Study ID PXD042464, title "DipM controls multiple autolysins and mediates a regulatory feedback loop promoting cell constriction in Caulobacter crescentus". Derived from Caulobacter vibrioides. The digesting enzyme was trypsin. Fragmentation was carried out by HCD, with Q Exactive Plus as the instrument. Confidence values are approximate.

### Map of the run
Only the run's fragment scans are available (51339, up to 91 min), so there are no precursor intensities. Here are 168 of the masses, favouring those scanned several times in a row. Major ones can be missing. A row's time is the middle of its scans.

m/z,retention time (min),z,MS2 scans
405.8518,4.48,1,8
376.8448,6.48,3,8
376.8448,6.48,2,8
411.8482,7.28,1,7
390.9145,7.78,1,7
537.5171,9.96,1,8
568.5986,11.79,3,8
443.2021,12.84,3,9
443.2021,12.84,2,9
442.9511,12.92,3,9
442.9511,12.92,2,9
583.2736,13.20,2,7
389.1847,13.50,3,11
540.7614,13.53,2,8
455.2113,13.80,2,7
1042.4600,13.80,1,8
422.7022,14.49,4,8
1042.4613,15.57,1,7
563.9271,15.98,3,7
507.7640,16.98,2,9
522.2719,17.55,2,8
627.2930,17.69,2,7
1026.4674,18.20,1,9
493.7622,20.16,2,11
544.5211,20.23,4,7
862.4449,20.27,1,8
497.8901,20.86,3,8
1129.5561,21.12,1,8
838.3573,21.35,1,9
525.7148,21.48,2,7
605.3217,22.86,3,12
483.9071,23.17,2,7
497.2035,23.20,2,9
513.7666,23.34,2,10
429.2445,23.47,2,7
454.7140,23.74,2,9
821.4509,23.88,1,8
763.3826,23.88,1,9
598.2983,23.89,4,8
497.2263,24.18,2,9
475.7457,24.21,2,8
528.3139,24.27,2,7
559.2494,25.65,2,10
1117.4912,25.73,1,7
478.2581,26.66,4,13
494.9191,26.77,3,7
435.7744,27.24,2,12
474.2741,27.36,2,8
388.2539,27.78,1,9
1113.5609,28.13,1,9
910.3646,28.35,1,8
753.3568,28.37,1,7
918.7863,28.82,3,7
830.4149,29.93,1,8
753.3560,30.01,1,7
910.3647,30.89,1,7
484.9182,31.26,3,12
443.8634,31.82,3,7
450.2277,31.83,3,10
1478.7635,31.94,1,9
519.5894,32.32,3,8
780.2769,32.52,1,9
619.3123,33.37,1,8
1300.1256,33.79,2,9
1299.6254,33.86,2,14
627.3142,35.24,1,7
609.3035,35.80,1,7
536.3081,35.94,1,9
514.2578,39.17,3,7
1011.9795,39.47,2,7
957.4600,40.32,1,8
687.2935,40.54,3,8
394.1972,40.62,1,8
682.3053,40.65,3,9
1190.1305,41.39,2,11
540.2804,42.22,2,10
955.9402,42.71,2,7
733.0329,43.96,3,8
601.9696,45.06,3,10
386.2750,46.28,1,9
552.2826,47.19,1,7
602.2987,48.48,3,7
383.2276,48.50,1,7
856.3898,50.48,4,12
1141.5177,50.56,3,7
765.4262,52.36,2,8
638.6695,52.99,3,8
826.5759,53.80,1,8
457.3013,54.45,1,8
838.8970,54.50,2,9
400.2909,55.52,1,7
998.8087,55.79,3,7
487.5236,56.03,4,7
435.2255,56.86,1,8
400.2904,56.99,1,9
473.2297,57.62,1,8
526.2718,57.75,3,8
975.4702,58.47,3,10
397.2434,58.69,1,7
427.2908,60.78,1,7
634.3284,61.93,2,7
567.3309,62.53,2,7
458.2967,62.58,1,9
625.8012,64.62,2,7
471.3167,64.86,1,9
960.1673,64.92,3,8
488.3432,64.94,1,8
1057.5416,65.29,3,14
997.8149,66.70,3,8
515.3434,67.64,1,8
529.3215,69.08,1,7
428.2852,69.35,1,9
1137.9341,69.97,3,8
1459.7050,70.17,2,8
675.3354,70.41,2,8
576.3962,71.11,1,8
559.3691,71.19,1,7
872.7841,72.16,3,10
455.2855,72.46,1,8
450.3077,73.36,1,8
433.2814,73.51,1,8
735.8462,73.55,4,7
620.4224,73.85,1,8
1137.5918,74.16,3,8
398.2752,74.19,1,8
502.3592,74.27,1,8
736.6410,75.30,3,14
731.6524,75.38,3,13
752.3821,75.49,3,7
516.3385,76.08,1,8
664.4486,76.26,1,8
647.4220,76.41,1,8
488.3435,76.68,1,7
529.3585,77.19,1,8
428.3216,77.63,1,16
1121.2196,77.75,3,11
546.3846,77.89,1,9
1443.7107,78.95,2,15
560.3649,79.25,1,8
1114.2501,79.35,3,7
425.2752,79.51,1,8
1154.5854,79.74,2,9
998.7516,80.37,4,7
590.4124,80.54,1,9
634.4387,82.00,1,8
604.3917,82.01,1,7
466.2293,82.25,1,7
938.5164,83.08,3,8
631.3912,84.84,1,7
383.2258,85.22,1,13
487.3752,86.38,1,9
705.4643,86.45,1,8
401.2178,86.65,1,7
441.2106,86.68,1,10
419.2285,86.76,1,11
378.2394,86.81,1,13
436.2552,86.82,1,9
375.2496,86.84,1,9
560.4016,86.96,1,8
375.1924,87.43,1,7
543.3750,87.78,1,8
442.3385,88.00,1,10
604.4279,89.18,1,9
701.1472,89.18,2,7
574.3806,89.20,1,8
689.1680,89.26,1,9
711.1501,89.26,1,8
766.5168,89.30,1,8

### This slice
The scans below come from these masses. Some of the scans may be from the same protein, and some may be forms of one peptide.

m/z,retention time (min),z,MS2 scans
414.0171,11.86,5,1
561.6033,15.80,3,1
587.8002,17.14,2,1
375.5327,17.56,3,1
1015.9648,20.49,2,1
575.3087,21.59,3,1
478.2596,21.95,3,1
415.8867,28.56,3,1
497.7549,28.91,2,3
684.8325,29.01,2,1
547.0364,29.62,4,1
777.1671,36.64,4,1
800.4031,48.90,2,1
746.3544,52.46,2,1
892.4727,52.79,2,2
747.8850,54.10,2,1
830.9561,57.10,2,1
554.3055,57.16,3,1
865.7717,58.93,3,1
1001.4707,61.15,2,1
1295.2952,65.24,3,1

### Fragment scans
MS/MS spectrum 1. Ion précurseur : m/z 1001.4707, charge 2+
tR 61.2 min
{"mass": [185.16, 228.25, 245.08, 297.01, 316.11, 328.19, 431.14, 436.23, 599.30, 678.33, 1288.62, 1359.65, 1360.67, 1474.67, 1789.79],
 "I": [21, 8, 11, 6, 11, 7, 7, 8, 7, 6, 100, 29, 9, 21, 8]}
Matched peaks:
436.23,y4
599.30,y5
1288.62,y12
1359.65,y13
1474.67,y14
1789.79,y17
328.19,b3
185.16,a2
245.08,internal-DE
316.11,internal-DEA
431.14,internal-DEAD
Candidates:
- IVDEADAPMGSFGLYGFGR 0.90
Protein: Acylamino-acid-releasing enzyme (CCNA_01100, A0A0H3C6H0)

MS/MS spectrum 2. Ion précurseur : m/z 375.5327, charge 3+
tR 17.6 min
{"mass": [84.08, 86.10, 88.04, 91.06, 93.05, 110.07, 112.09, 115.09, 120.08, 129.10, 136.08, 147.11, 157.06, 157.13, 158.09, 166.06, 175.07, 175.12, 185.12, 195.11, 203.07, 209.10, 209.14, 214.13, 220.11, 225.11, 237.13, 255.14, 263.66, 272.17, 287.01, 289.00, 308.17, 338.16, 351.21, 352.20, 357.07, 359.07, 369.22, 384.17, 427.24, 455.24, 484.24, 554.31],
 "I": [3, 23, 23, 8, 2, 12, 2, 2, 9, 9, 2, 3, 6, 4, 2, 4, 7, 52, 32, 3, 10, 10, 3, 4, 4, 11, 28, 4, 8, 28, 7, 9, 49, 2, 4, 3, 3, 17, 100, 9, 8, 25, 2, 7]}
Matched peaks:
175.12,y1
272.17,y2
369.22,y3
185.12,y3^2+
237.13,b2
308.17,b3
455.24,b4
554.31,b5
158.09,y1-NH3
255.14,y2-NH3
351.21,y3-H2O
352.20,y3-NH3
209.14,a2
427.24,a4
175.07,internal-SD-CO
195.11,internal-PP
203.07,internal-SD
209.10,internal-HA
88.04,immonium D
110.07,immonium H
112.09,immonium R-NH3
120.08,immonium F
Candidates:
- VHAFVSDPPR 0.99
Protein: Pyocin large subunit family protein (CCNA_03826, A0A0H3CE66)

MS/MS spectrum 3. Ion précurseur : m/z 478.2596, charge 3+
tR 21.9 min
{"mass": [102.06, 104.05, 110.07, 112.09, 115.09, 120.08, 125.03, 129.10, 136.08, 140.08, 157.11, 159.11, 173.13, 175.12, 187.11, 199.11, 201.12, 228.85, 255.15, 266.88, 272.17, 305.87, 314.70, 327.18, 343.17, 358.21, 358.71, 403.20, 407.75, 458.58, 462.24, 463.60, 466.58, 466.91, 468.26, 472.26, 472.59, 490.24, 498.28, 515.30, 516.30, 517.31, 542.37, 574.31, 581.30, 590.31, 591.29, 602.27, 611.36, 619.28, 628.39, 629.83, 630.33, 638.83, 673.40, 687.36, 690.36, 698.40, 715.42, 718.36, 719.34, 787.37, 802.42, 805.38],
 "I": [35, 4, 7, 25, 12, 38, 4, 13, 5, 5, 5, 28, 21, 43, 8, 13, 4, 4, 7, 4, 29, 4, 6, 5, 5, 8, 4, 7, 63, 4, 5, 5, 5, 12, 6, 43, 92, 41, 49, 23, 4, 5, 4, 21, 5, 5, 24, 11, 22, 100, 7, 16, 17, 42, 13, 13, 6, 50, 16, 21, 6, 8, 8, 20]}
Matched peaks:
175.12,y1
272.17,y2
515.30,y4
628.39,y5
314.70,y5^2+
715.42,y6
358.21,y6^2+
407.75,y7^2+
574.31,y10^2+
638.83,y11^2+
343.17,b3
490.24,b4
619.28,b5
718.36,b6
805.38,b7
403.20,b7^2+
581.30,b10^2+
629.83,b11^2+
157.11,y1-H2O
255.15,y2-NH3
498.28,y4-NH3
611.36,y5-NH3
698.40,y6-NH3
630.33,y11-NH3^2+
602.27,b5-NH3
787.37,b7-H2O
462.24,a4
591.29,a5
690.36,a6
472.26,p-H2O^3+
472.59,p-NH3^3+
159.11,internal-VS-CO
173.13,internal-SI-CO
187.11,internal-VS
201.12,internal-SI
102.06,immonium E
112.09,immonium R-NH3
120.08,immonium F
Candidates:
- REGFEVSISRPR 0.99
Protein: Large ribosomal subunit assembly factor BipA (bipA, A0A0H3C6J8)

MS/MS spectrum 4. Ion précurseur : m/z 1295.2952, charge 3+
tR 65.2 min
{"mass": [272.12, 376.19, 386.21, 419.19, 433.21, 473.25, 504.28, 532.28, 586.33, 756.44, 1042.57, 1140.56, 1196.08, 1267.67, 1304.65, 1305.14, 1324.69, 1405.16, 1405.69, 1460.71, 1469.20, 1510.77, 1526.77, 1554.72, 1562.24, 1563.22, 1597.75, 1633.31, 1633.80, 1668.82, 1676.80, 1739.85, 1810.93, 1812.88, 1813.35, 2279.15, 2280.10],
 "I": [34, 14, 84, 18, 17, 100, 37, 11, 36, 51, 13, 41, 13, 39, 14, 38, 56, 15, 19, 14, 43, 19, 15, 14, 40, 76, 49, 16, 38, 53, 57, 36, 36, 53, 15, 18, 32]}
Matched peaks:
386.21,y4
473.25,y5
586.33,y6
756.44,y8
1042.57,y11
1267.67,y13
1324.69,y14
1510.77,y15
1668.82,y17
1739.85,y18
1810.93,y19
2279.15,y23
1304.65,y26^2+
1469.20,y29^2+
1562.24,y30^2+
1597.75,y31^2+
1633.31,y32^2+
1676.80,y33^2+
376.19,b3
433.21,b4
532.28,b5
1196.08,y24-NH3^2+
1460.71,y29-NH3^2+
504.28,a5
272.12,internal-DGV
1633.80,y32^2+ isotope
Candidates:
- FIDGVSAAWEEASIEPAHYAAGTWGPQSAQGLISPGGR 0.99
Protein: Glucose-6-phosphate 1-dehydrogenase (zwf, A0A0H3C940)

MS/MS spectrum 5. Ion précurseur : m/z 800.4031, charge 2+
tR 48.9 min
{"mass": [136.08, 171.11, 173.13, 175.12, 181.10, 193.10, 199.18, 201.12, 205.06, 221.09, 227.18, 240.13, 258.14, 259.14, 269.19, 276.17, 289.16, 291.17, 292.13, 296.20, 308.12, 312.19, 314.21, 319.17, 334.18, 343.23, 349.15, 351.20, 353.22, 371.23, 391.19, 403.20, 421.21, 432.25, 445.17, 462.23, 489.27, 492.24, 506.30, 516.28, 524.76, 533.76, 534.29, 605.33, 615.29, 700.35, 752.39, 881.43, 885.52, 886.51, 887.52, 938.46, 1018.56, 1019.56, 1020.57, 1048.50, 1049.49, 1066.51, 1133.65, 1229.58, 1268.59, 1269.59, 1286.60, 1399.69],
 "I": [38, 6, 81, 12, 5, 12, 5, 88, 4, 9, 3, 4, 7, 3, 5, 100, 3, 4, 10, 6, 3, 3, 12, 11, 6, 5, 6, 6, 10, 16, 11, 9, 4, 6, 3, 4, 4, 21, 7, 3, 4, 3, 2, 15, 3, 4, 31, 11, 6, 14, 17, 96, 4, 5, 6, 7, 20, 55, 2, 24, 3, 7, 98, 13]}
Matched peaks:
175.12,y1
276.17,y2
391.19,y3
492.24,y4
605.33,y5
752.39,y6
881.43,y7
938.46,y8
1066.51,y9
533.76,y9^2+
1229.58,y10
615.29,y10^2+
1286.60,y11
1399.69,y12
700.35,y12^2+
201.12,b2
314.21,b3
371.23,b4
534.29,b5
259.14,y2-NH3
1048.50,y9-H2O
1049.49,y9-NH3
524.76,y9-H2O^2+
1268.59,y11-H2O
296.20,b3-H2O
353.22,b4-H2O
516.28,b5-H2O
173.13,a2
343.23,a4
506.30,a5
171.11,internal-IG
193.10,internal-GY-CO
199.18,internal-LI-CO
221.09,internal-GY
227.18,internal-LI
292.13,internal-YQ
334.18,internal-IGY
349.15,internal-GYQ
462.23,internal-IGYQ
136.08,immonium Y
Candidates:
- SLIGYQGEFLTDTR 0.99
Protein: Large ribosomal subunit assembly factor BipA (bipA, A0A0H3C6J8)

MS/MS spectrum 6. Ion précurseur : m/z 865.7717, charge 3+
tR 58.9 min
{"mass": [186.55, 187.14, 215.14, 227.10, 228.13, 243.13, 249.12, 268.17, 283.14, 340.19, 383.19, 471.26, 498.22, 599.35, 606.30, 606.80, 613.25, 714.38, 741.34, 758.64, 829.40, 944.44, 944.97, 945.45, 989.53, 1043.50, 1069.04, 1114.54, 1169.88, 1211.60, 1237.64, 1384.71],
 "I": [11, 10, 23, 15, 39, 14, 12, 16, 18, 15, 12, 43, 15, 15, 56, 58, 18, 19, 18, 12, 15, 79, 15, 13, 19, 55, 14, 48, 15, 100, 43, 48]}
Matched peaks:
471.26,y5
599.35,y6
714.38,y7
829.40,y8
944.44,y9
1043.50,y10
1114.54,y11
1211.60,y12
606.30,y12^2+
989.53,b9
1237.64,b11
1384.71,b12
187.14,internal-IT-CO
215.14,internal-IT
227.10,internal-PE
228.13,internal-QV
243.13,internal-EI
268.17,internal-PAV
283.14,internal-PGQ
340.19,internal-PEI
383.19,internal-PAVD
613.25,internal-PAVDDD
606.80,y12^2+ isotope
Candidates:
- GKPEITLSYTFFPAVDDDKPGQVA 0.90
Protein: Cytochrome c oxidase assembly protein CtaG (ctaG, A0A0H3CBS6)

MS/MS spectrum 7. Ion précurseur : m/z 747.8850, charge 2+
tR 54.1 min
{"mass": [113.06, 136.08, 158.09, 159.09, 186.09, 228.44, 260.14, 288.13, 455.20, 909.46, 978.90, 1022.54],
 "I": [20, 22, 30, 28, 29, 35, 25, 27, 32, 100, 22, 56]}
Matched peaks:
909.46,y9
1022.54,y10
186.09,b2
455.20,b4-H2O
158.09,a2
260.14,internal-TW-CO
288.13,internal-TW
136.08,immonium Y
159.09,immonium W
Candidates:
- NATWLGDVYGGLTK 0.60
- other 0.40
Protein: Acylamino-acid-releasing enzyme (CCNA_01100, A0A0H3C6H0), if the peptide is right

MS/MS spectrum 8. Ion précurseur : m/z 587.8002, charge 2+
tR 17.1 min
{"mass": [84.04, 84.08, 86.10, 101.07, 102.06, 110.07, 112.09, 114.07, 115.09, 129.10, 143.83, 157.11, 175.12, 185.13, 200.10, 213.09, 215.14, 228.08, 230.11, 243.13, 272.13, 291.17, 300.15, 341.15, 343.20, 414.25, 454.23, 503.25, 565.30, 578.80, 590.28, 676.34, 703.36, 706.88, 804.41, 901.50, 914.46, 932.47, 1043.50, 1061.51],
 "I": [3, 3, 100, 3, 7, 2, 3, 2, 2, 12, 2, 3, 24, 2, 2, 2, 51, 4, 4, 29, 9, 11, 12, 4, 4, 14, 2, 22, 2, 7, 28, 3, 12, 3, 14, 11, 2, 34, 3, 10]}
Matched peaks:
291.17,y3
503.25,y5
590.28,y6
703.36,y7
804.41,y8
932.47,y10
1061.51,y11
243.13,b2
300.15,b3
129.10,y1-H2O
914.46,y10-H2O
1043.50,y11-H2O
454.23,b5-H2O
215.14,a2
213.09,internal-PD
230.11,internal-GAT
343.20,internal-GATI
84.04,immonium E-H2O
84.08,immonium K-NH3
86.10,immonium L/I
102.06,immonium E
Candidates:
- IEGATISPDGSK 0.99
Protein: Acylamino-acid-releasing enzyme (CCNA_01100, A0A0H3C6H0)

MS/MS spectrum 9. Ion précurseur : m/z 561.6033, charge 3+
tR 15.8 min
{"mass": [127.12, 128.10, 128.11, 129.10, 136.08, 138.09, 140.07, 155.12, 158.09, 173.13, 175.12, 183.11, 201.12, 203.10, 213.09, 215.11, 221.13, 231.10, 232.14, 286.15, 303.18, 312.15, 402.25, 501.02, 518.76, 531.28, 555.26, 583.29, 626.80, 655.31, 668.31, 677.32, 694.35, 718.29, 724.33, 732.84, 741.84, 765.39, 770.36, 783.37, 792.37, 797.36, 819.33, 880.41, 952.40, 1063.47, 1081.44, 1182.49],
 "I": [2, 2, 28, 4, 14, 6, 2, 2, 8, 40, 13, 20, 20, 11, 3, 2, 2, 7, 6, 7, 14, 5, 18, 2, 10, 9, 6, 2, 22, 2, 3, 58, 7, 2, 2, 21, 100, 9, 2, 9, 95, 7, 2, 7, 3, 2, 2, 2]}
Matched peaks:
175.12,y1
232.14,y2
303.18,y3
402.25,y4
531.28,y5
694.35,y6
765.39,y7
880.41,y8
518.76,y9^2+
583.29,y10^2+
626.80,y11^2+
677.32,y12^2+
741.84,y13^2+
792.37,y14^2+
201.12,b2
158.09,y1-NH3
215.11,y2-NH3
286.15,y3-NH3
668.31,y12-H2O^2+
732.84,y13-H2O^2+
783.37,y14-H2O^2+
183.11,b2-H2O
312.15,b3-H2O
173.13,a2
203.10,internal-TE-CO
213.09,internal-TE-H2O
231.10,internal-TE
136.08,immonium Y
Candidates:
- VTETSERDAYEVAGR 0.99
Protein: Large ribosomal subunit assembly factor BipA (bipA, A0A0H3C6J8)

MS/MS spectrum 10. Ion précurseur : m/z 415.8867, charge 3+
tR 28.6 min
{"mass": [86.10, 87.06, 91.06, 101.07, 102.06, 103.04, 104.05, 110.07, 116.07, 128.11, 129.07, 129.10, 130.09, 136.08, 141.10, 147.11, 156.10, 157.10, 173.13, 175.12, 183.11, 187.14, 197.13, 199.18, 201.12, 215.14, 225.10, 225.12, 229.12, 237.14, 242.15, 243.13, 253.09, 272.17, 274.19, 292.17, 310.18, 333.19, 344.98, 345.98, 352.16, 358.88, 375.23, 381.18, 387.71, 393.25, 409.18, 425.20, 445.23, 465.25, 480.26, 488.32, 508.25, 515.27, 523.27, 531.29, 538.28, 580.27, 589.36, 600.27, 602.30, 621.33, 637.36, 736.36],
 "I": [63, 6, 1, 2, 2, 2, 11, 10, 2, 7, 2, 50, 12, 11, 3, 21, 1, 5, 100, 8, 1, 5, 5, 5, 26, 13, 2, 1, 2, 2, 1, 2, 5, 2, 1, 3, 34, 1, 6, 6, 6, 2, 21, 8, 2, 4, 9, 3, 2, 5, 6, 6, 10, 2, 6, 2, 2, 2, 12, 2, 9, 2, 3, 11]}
Matched peaks:
147.11,y1
310.18,y2
425.20,y3
538.28,y4
637.36,y5
387.71,y6^2+
445.23,y7^2+
523.27,y9^2+
201.12,b2
129.10,y1-H2O
130.09,y1-NH3
292.17,y2-H2O
183.11,b2-H2O
173.13,a2
157.10,internal-GV
225.10,internal-DH-CO
229.12,internal-ID
237.14,internal-HV
253.09,internal-DH
352.16,internal-VDH
409.18,internal-GVDH
465.25,internal-DHVI
86.10,immonium L/I
110.07,immonium H
136.08,immonium Y
Candidates:
- SIGVDHVIDYK 0.99
Protein: NAD/NADH-dependent eicosanoid dehydrogenase (CCNA_02095, A0A0H3C864)

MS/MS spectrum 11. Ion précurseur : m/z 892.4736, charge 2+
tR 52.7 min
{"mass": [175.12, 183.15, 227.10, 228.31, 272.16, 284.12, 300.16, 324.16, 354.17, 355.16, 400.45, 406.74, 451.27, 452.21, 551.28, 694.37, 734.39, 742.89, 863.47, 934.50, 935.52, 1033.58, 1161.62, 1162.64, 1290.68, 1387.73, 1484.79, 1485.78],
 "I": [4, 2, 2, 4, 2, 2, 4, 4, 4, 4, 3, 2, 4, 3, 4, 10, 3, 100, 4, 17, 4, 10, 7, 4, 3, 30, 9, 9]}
Matched peaks:
175.12,y1
451.27,y3
863.47,y7
934.50,y8
1033.58,y9
1161.62,y10
1290.68,y11
1387.73,y12
694.37,y12^2+
1484.79,y13
742.89,y13^2+
300.16,b3
734.39,y13-NH3^2+
272.16,a3
227.10,internal-PE
324.16,internal-PPE
355.16,internal-PEQ
452.21,internal-PPEQ
Candidates:
- ADLPPEQVANNLAYLR 0.99
Protein: Flp pilus assembly protein TadD (CCNA_03033, A0A0H3CAK5)

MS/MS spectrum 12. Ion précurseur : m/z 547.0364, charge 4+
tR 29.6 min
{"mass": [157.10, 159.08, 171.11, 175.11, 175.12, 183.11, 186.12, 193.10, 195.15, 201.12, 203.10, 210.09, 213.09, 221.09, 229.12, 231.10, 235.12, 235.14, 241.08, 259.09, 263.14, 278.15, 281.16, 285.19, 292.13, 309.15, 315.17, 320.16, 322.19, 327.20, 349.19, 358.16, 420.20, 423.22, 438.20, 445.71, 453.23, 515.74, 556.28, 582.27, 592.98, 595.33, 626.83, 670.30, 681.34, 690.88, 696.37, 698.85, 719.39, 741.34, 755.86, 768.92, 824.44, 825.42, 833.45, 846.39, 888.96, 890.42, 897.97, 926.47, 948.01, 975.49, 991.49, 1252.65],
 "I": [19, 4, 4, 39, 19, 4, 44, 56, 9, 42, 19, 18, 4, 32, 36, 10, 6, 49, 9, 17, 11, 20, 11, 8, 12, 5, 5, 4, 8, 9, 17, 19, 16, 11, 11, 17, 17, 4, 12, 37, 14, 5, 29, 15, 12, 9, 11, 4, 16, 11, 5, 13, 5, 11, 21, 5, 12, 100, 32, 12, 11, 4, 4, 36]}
Matched peaks:
278.15,y2
349.19,y3
595.33,y5
696.37,y6
825.42,y7
926.47,y8
1252.65,y11
626.83,y11^2+
690.88,y12^2+
719.39,y13^2+
768.92,y14^2+
833.45,y15^2+
897.97,y16^2+
292.13,b3
824.44,y15-H2O^2+
888.96,y16-H2O^2+
285.19,internal-VGK
320.16,internal-GYV
327.20,internal-KPT
358.16,internal-VEE
Candidates:
- AGYVEEVGKPTKTETFVAMK 0.99
Protein: Glucose-6-phosphate 1-dehydrogenase (zwf, A0A0H3C940)

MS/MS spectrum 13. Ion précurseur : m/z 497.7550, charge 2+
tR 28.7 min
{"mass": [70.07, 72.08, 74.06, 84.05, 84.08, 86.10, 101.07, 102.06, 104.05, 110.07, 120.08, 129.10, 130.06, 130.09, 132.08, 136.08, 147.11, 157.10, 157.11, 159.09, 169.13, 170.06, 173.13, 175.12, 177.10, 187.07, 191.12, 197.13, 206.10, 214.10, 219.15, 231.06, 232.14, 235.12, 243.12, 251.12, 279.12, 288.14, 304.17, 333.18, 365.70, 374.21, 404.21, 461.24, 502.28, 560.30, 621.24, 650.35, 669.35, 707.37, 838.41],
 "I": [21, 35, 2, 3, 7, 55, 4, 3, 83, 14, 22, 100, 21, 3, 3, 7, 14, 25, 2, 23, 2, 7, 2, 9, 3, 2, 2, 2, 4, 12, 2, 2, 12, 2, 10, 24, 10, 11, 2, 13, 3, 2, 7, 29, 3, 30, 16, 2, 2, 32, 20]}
Matched peaks:
147.11,y1
333.18,y3
404.21,y4
461.24,y5
560.30,y6
707.37,y7
838.41,y8
157.10,b2
288.14,b3
130.09,y1-NH3
129.10,a2
187.07,internal-GE
251.12,internal-MF-CO
279.12,internal-MF
304.17,internal-FVG
72.08,immonium V
84.05,immonium E-H2O
84.08,immonium K-NH3
102.06,immonium E
104.05,immonium M
120.08,immonium F
Candidates:
- GVMFVGAGEK 0.99
Protein: Large ribosomal subunit assembly factor BipA (bipA, A0A0H3C6J8)

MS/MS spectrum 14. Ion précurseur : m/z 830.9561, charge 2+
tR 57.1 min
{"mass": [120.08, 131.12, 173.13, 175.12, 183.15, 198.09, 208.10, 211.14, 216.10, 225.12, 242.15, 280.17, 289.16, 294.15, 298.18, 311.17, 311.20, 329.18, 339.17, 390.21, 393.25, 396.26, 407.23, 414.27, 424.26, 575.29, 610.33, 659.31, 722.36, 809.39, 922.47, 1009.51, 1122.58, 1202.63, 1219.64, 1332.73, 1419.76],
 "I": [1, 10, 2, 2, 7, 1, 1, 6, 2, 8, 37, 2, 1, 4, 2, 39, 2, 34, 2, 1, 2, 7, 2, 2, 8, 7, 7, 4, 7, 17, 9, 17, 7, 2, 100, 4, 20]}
Matched peaks:
175.12,y1
289.16,y3
390.21,y4
575.29,y6
722.36,y7
809.39,y8
922.47,y9
1009.51,y10
1122.58,y11
1219.64,y12
610.33,y12^2+
1332.73,y13
1419.76,y14
242.15,b2
329.18,b3
1202.63,y12-NH3
225.12,b2-NH3
311.17,b3-H2O
424.26,b4-H2O
183.15,internal-LP-CO
198.09,internal-QS-H2O
211.14,internal-LP
216.10,internal-QS
280.17,internal-SLP-H2O
298.18,internal-SLP
120.08,immonium F
Candidates:
- LQSLPLSLSFGQTGGR 0.99
Protein: Glucose-6-phosphate 1-dehydrogenase (zwf, A0A0H3C940)

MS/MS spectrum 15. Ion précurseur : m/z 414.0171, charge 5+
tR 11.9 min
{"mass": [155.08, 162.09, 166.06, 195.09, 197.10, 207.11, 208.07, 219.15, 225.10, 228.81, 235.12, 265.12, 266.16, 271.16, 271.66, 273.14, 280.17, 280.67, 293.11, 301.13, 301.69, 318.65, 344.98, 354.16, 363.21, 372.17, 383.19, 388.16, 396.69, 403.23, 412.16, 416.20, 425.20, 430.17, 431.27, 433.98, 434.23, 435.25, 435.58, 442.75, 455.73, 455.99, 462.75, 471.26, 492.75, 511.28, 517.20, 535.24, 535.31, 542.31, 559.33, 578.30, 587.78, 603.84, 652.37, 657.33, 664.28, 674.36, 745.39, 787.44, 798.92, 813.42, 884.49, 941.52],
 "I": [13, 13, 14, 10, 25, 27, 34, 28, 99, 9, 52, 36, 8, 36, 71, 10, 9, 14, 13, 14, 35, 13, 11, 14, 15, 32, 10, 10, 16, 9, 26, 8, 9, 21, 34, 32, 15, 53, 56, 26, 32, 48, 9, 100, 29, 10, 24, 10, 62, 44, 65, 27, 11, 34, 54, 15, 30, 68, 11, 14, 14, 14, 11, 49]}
Matched peaks:
431.27,y3
559.33,y4
280.17,y4^2+
674.36,y5
787.44,y6
884.49,y7
442.75,y7^2+
941.52,y8
471.26,y8^2+
535.31,y9^2+
603.84,y10^2+
652.37,y11^2+
435.25,y11^3+
578.30,y14^3+
542.31,y4-NH3
271.66,y4-NH3^2+
657.33,y5-NH3
462.75,y8-NH3^2+
219.15,a2
155.08,internal-GP
197.10,internal-SH-CO
225.10,internal-SH
235.12,internal-PH
265.12,internal-YE-CO
266.16,internal-HK
273.14,internal-HY-CO
293.11,internal-YE
301.13,internal-HY
354.16,internal-FSH-H2O
363.21,internal-PHK
372.17,internal-FSH
383.19,internal-GPID
388.16,internal-SHY
412.16,internal-HYE-H2O
430.17,internal-HYE
517.20,internal-SHYE
435.58,y11^3+ isotope
Candidates:
- VFSHYEPHKGPIDQQRK 0.99
Protein: Large ribosomal subunit assembly factor BipA (bipA, A0A0H3C6J8)

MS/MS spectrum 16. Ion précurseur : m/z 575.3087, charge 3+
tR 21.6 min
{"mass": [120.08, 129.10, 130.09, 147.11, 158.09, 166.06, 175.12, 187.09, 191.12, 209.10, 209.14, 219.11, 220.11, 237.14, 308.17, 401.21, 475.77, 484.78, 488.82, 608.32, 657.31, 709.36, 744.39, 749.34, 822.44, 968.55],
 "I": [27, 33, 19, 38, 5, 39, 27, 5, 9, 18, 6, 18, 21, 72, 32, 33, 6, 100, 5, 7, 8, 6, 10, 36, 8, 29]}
Against scan 2, this peptide measures about 599.33 Da heavier. Recurring here: scan 2's b2 and b3. Shifted by that mass, divided by the ion's charge: scan 2's y3 to 968.55 (y9 here), y3^2+ to 484.78 (y9^2+ here).
Matched peaks:
147.11,y1
968.55,y9
484.78,y9^2+
744.39,y14^2+
237.14,b2
308.17,b3
129.10,y1-H2O
130.09,y1-NH3
475.77,y9-H2O^2+
209.14,a2
191.12,internal-AF-CO
209.10,internal-HA
219.11,internal-AF
608.32,internal-PPRGAE
120.08,immonium F
Candidates:
- VHAFVSDPPRGAETLK 0.90
Protein: Pyocin large subunit family protein (CCNA_03826, A0A0H3CE66)

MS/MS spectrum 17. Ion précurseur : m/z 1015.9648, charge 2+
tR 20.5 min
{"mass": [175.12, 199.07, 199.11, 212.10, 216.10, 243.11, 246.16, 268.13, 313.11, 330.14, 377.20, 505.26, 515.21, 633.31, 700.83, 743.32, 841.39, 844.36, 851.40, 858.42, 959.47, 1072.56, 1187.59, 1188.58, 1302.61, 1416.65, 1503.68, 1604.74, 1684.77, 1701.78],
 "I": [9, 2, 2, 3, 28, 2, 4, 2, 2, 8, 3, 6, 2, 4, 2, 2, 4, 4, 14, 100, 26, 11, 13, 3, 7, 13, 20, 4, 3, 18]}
Matched peaks:
175.12,y1
246.16,y2
377.20,y3
505.26,y4
633.31,y5
858.42,y7
959.47,y8
1072.56,y9
1187.59,y10
1302.61,y11
1416.65,y12
1503.68,y13
1604.74,y14
1701.78,y15
851.40,y15^2+
216.10,b2
330.14,b3
841.39,y7-NH3
1684.77,y15-NH3
199.07,b2-NH3
313.11,b3-NH3
199.11,internal-PT
212.10,internal-NP
243.11,internal-QN
515.21,internal-PTSND
Candidates:
- SQNPTSNDDLTPQQQMAR 0.99
Protein: Cytochrome c oxidase assembly protein CtaG (ctaG, A0A0H3CBS6)

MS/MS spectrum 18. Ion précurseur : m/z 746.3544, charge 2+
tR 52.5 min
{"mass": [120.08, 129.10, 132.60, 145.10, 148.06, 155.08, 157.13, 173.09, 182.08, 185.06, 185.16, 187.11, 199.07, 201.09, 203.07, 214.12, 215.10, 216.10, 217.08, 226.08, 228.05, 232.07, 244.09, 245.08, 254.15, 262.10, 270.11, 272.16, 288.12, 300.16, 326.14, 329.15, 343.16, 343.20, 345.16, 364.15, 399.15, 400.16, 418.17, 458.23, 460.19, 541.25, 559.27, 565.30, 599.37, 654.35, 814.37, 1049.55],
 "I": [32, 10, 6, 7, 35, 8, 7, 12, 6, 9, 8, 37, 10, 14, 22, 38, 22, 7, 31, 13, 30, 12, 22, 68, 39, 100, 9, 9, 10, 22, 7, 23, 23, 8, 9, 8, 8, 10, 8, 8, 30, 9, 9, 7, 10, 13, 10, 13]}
Matched peaks:
148.06,y1
262.10,y2
173.09,b2
272.16,b3
343.20,b4
458.23,b5
559.27,b6
244.09,y2-H2O
245.08,y2-NH3
343.16,y3-H2O
155.08,b2-H2O
254.15,b3-H2O
541.25,b6-H2O
654.35,b7-H2O
814.37,b8-H2O
145.10,a2
187.11,internal-DV-CO
199.07,internal-DT-H2O
214.12,internal-VN
215.10,internal-DV
217.08,internal-DT
232.07,internal-C[Carbamidomethyl]A
270.11,internal-ADT-H2O
288.12,internal-ADT
300.16,internal-ALD
329.15,internal-DVN
345.16,internal-LC[Carbamidomethyl]A
460.19,internal-C[Carbamidomethyl]ALD
Candidates:
- ATVADTLC[Carbamidomethyl]ALDVNE 0.99
Protein: Large ribosomal subunit assembly factor BipA (bipA, A0A0H3C6J8)

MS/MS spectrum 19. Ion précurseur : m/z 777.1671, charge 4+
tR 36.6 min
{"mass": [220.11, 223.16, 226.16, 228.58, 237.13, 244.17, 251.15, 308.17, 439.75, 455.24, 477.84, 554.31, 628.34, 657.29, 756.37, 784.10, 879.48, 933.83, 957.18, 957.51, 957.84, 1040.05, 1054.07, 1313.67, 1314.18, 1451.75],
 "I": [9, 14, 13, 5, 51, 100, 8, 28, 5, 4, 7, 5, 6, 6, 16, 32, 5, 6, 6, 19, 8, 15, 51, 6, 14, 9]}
Against scan 2, this peptide measures about 1981.06 Da heavier. Recurring here: that scan's b2, b3, b4 and b5.
Matched peaks:
244.17,y2
784.10,y21^3+
957.18,y26^3+
237.13,b2
308.17,b3
455.24,b4
554.31,b5
756.37,b7
226.16,y2-H2O
Candidates:
- VHAFVSDPPRGAETLKRPNGDLLIYDPK 0.60
- other 0.40
Protein: Pyocin large subunit family protein (CCNA_03826, A0A0H3CE66), if the peptide is right

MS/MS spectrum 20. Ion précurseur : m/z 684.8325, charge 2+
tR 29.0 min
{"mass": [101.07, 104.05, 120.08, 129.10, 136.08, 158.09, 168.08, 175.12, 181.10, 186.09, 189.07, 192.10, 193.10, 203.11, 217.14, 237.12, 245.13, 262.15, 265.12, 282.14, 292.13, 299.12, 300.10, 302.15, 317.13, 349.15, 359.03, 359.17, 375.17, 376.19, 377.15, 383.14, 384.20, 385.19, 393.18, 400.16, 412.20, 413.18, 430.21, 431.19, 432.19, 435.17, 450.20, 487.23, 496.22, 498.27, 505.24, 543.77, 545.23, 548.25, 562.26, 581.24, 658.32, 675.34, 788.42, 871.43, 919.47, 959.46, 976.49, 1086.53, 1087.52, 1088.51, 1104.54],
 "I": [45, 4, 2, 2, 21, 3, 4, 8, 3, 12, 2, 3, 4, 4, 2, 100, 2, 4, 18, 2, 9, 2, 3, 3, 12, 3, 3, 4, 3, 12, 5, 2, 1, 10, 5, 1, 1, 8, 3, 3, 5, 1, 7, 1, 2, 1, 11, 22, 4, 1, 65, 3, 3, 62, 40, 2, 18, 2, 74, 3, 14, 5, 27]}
Matched peaks:
175.12,y1
262.15,y2
376.19,y3
505.24,y4
562.26,y5
675.34,y6
788.42,y7
919.47,y8
976.49,y9
1104.54,y10
265.12,b2
393.18,b3
450.20,b4
581.24,b5
158.09,y1-NH3
359.17,y3-NH3
487.23,y4-H2O
545.23,y5-NH3
658.32,y6-NH3
959.46,y9-NH3
1086.53,y10-H2O
1087.52,y10-NH3
543.77,y10-H2O^2+
375.17,b3-H2O
432.19,b4-H2O
237.12,a2
186.09,internal-QG
189.07,internal-GM
292.13,internal-YQ
302.15,internal-GMI
317.13,internal-QGM
349.15,internal-YQG
430.21,internal-QGMI
101.07,immonium Q
104.05,immonium M
136.08,immonium Y
Candidates:
- TYQGMIIGENSR 0.99
Protein: Large ribosomal subunit assembly factor BipA (bipA, A0A0H3C6J8)

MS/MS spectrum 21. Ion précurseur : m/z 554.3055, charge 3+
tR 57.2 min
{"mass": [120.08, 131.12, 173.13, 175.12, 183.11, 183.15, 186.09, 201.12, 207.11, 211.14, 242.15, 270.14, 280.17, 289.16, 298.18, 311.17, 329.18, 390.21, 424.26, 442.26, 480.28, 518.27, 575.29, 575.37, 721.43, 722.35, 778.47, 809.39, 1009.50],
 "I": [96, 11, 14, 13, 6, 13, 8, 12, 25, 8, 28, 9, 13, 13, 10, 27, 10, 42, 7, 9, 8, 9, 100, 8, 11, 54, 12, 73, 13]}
The same neutral mass as scan 14, at another charge and at about the same time. Shared peaks include that scan's b3, y1, y3, y4, y6, y7, y8 and y10.
Matched peaks:
175.12,y1
289.16,y3
390.21,y4
518.27,y5
575.29,y6
722.35,y7
809.39,y8
1009.50,y10
242.15,b2
329.18,b3
442.26,b4
311.17,b3-H2O
424.26,b4-H2O
721.43,b7-H2O
173.13,internal-SL-CO
183.11,internal-SL-H2O
183.15,internal-LP-CO
186.09,internal-GQ
201.12,internal-SL
211.14,internal-LP
280.17,internal-SLP-H2O
298.18,internal-SLP
120.08,immonium F
Candidates:
- LQSLPLSLSFGQTGGR 0.99
Protein: Glucose-6-phosphate 1-dehydrogenase (zwf, A0A0H3C940)

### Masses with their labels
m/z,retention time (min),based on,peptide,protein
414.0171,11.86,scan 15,VFSHYEPHKGPIDQQRK,bipA
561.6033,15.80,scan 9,VTETSERDAYEVAGR,bipA
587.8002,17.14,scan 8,IEGATISPDGSK,Acylamino-acid-releasing enzyme (A0A0H3C6H0)
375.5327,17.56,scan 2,VHAFVSDPPR,Pyocin large subunit family protein (A0A0H3CE66)
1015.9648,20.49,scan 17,SQNPTSNDDLTPQQQMAR,ctaG
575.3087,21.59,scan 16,VHAFVSDPPRGAETLK,Pyocin large subunit family protein (A0A0H3CE66)
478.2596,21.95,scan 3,REGFEVSISRPR,bipA
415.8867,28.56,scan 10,SIGVDHVIDYK,NAD/NADH-dependent eicosanoid dehydrogenase (A0A0H3C864)
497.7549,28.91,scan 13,GVMFVGAGEK,bipA
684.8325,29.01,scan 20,TYQGMIIGENSR,bipA
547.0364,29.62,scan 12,AGYVEEVGKPTKTETFVAMK,zwf
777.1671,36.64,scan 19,VHAFVSDPPRGAETLKRPNGDLLIYDPK (uncertain),"Pyocin large subunit family protein (A0A0H3CE66), if the peptide is right"
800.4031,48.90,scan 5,SLIGYQGEFLTDTR,bipA
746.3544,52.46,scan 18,ATVADTLC[Carbamidomethyl]ALDVNE,bipA
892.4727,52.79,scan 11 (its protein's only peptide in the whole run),ADLPPEQVANNLAYLR,Flp pilus assembly protein TadD (A0A0H3CAK5) (rests on one peptide)
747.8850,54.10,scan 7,NATWLGDVYGGLTK (uncertain),"Acylamino-acid-releasing enzyme (A0A0H3C6H0), if the peptide is right"
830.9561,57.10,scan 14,LQSLPLSLSFGQTGGR,zwf
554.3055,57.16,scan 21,LQSLPLSLSFGQTGGR,zwf
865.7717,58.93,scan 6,GKPEITLSYTFFPAVDDDKPGQVA,ctaG
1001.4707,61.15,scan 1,IVDEADAPMGSFGLYGFGR,Acylamino-acid-releasing enzyme (A0A0H3C6H0)
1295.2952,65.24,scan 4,FIDGVSAAWEEASIEPAHYAAGTWGPQSAQGLISPGGR,zwf

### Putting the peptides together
- Scans 1 and 8: 2 peptides of Acylamino-acid-releasing enzyme (CCNA_01100, A0A0H3C6H0). These scans cover residues 35-46 and 225-243 of its 642 residues. Scan 7 may belong here too.
- Scans 2 and 16: 2 peptides of Pyocin large subunit family protein (CCNA_03826, A0A0H3CE66). These scans cover residues 107-122 of its 184 residues. Scan 19 may belong here too.
- Scans 3, 5, 9, 13, 15, 18 and 20: 7 peptides of Large ribosomal subunit assembly factor BipA (bipA, A0A0H3C6J8). These scans cover residues 288-301, 353-367, 381-392, 454-467, 475-491 and 514-535 of its 610 residues.
- Scans 4, 12, 14 and 21: 3 peptides of Glucose-6-phosphate 1-dehydrogenase (zwf, A0A0H3C940). These scans cover residues 299-318, 399-414 and 446-483 of its 487 residues.
- Scans 6 and 17: 2 peptides of Cytochrome c oxidase assembly protein CtaG (ctaG, A0A0H3CBS6). These scans cover residues 2-19 and 174-197 of its 216 residues.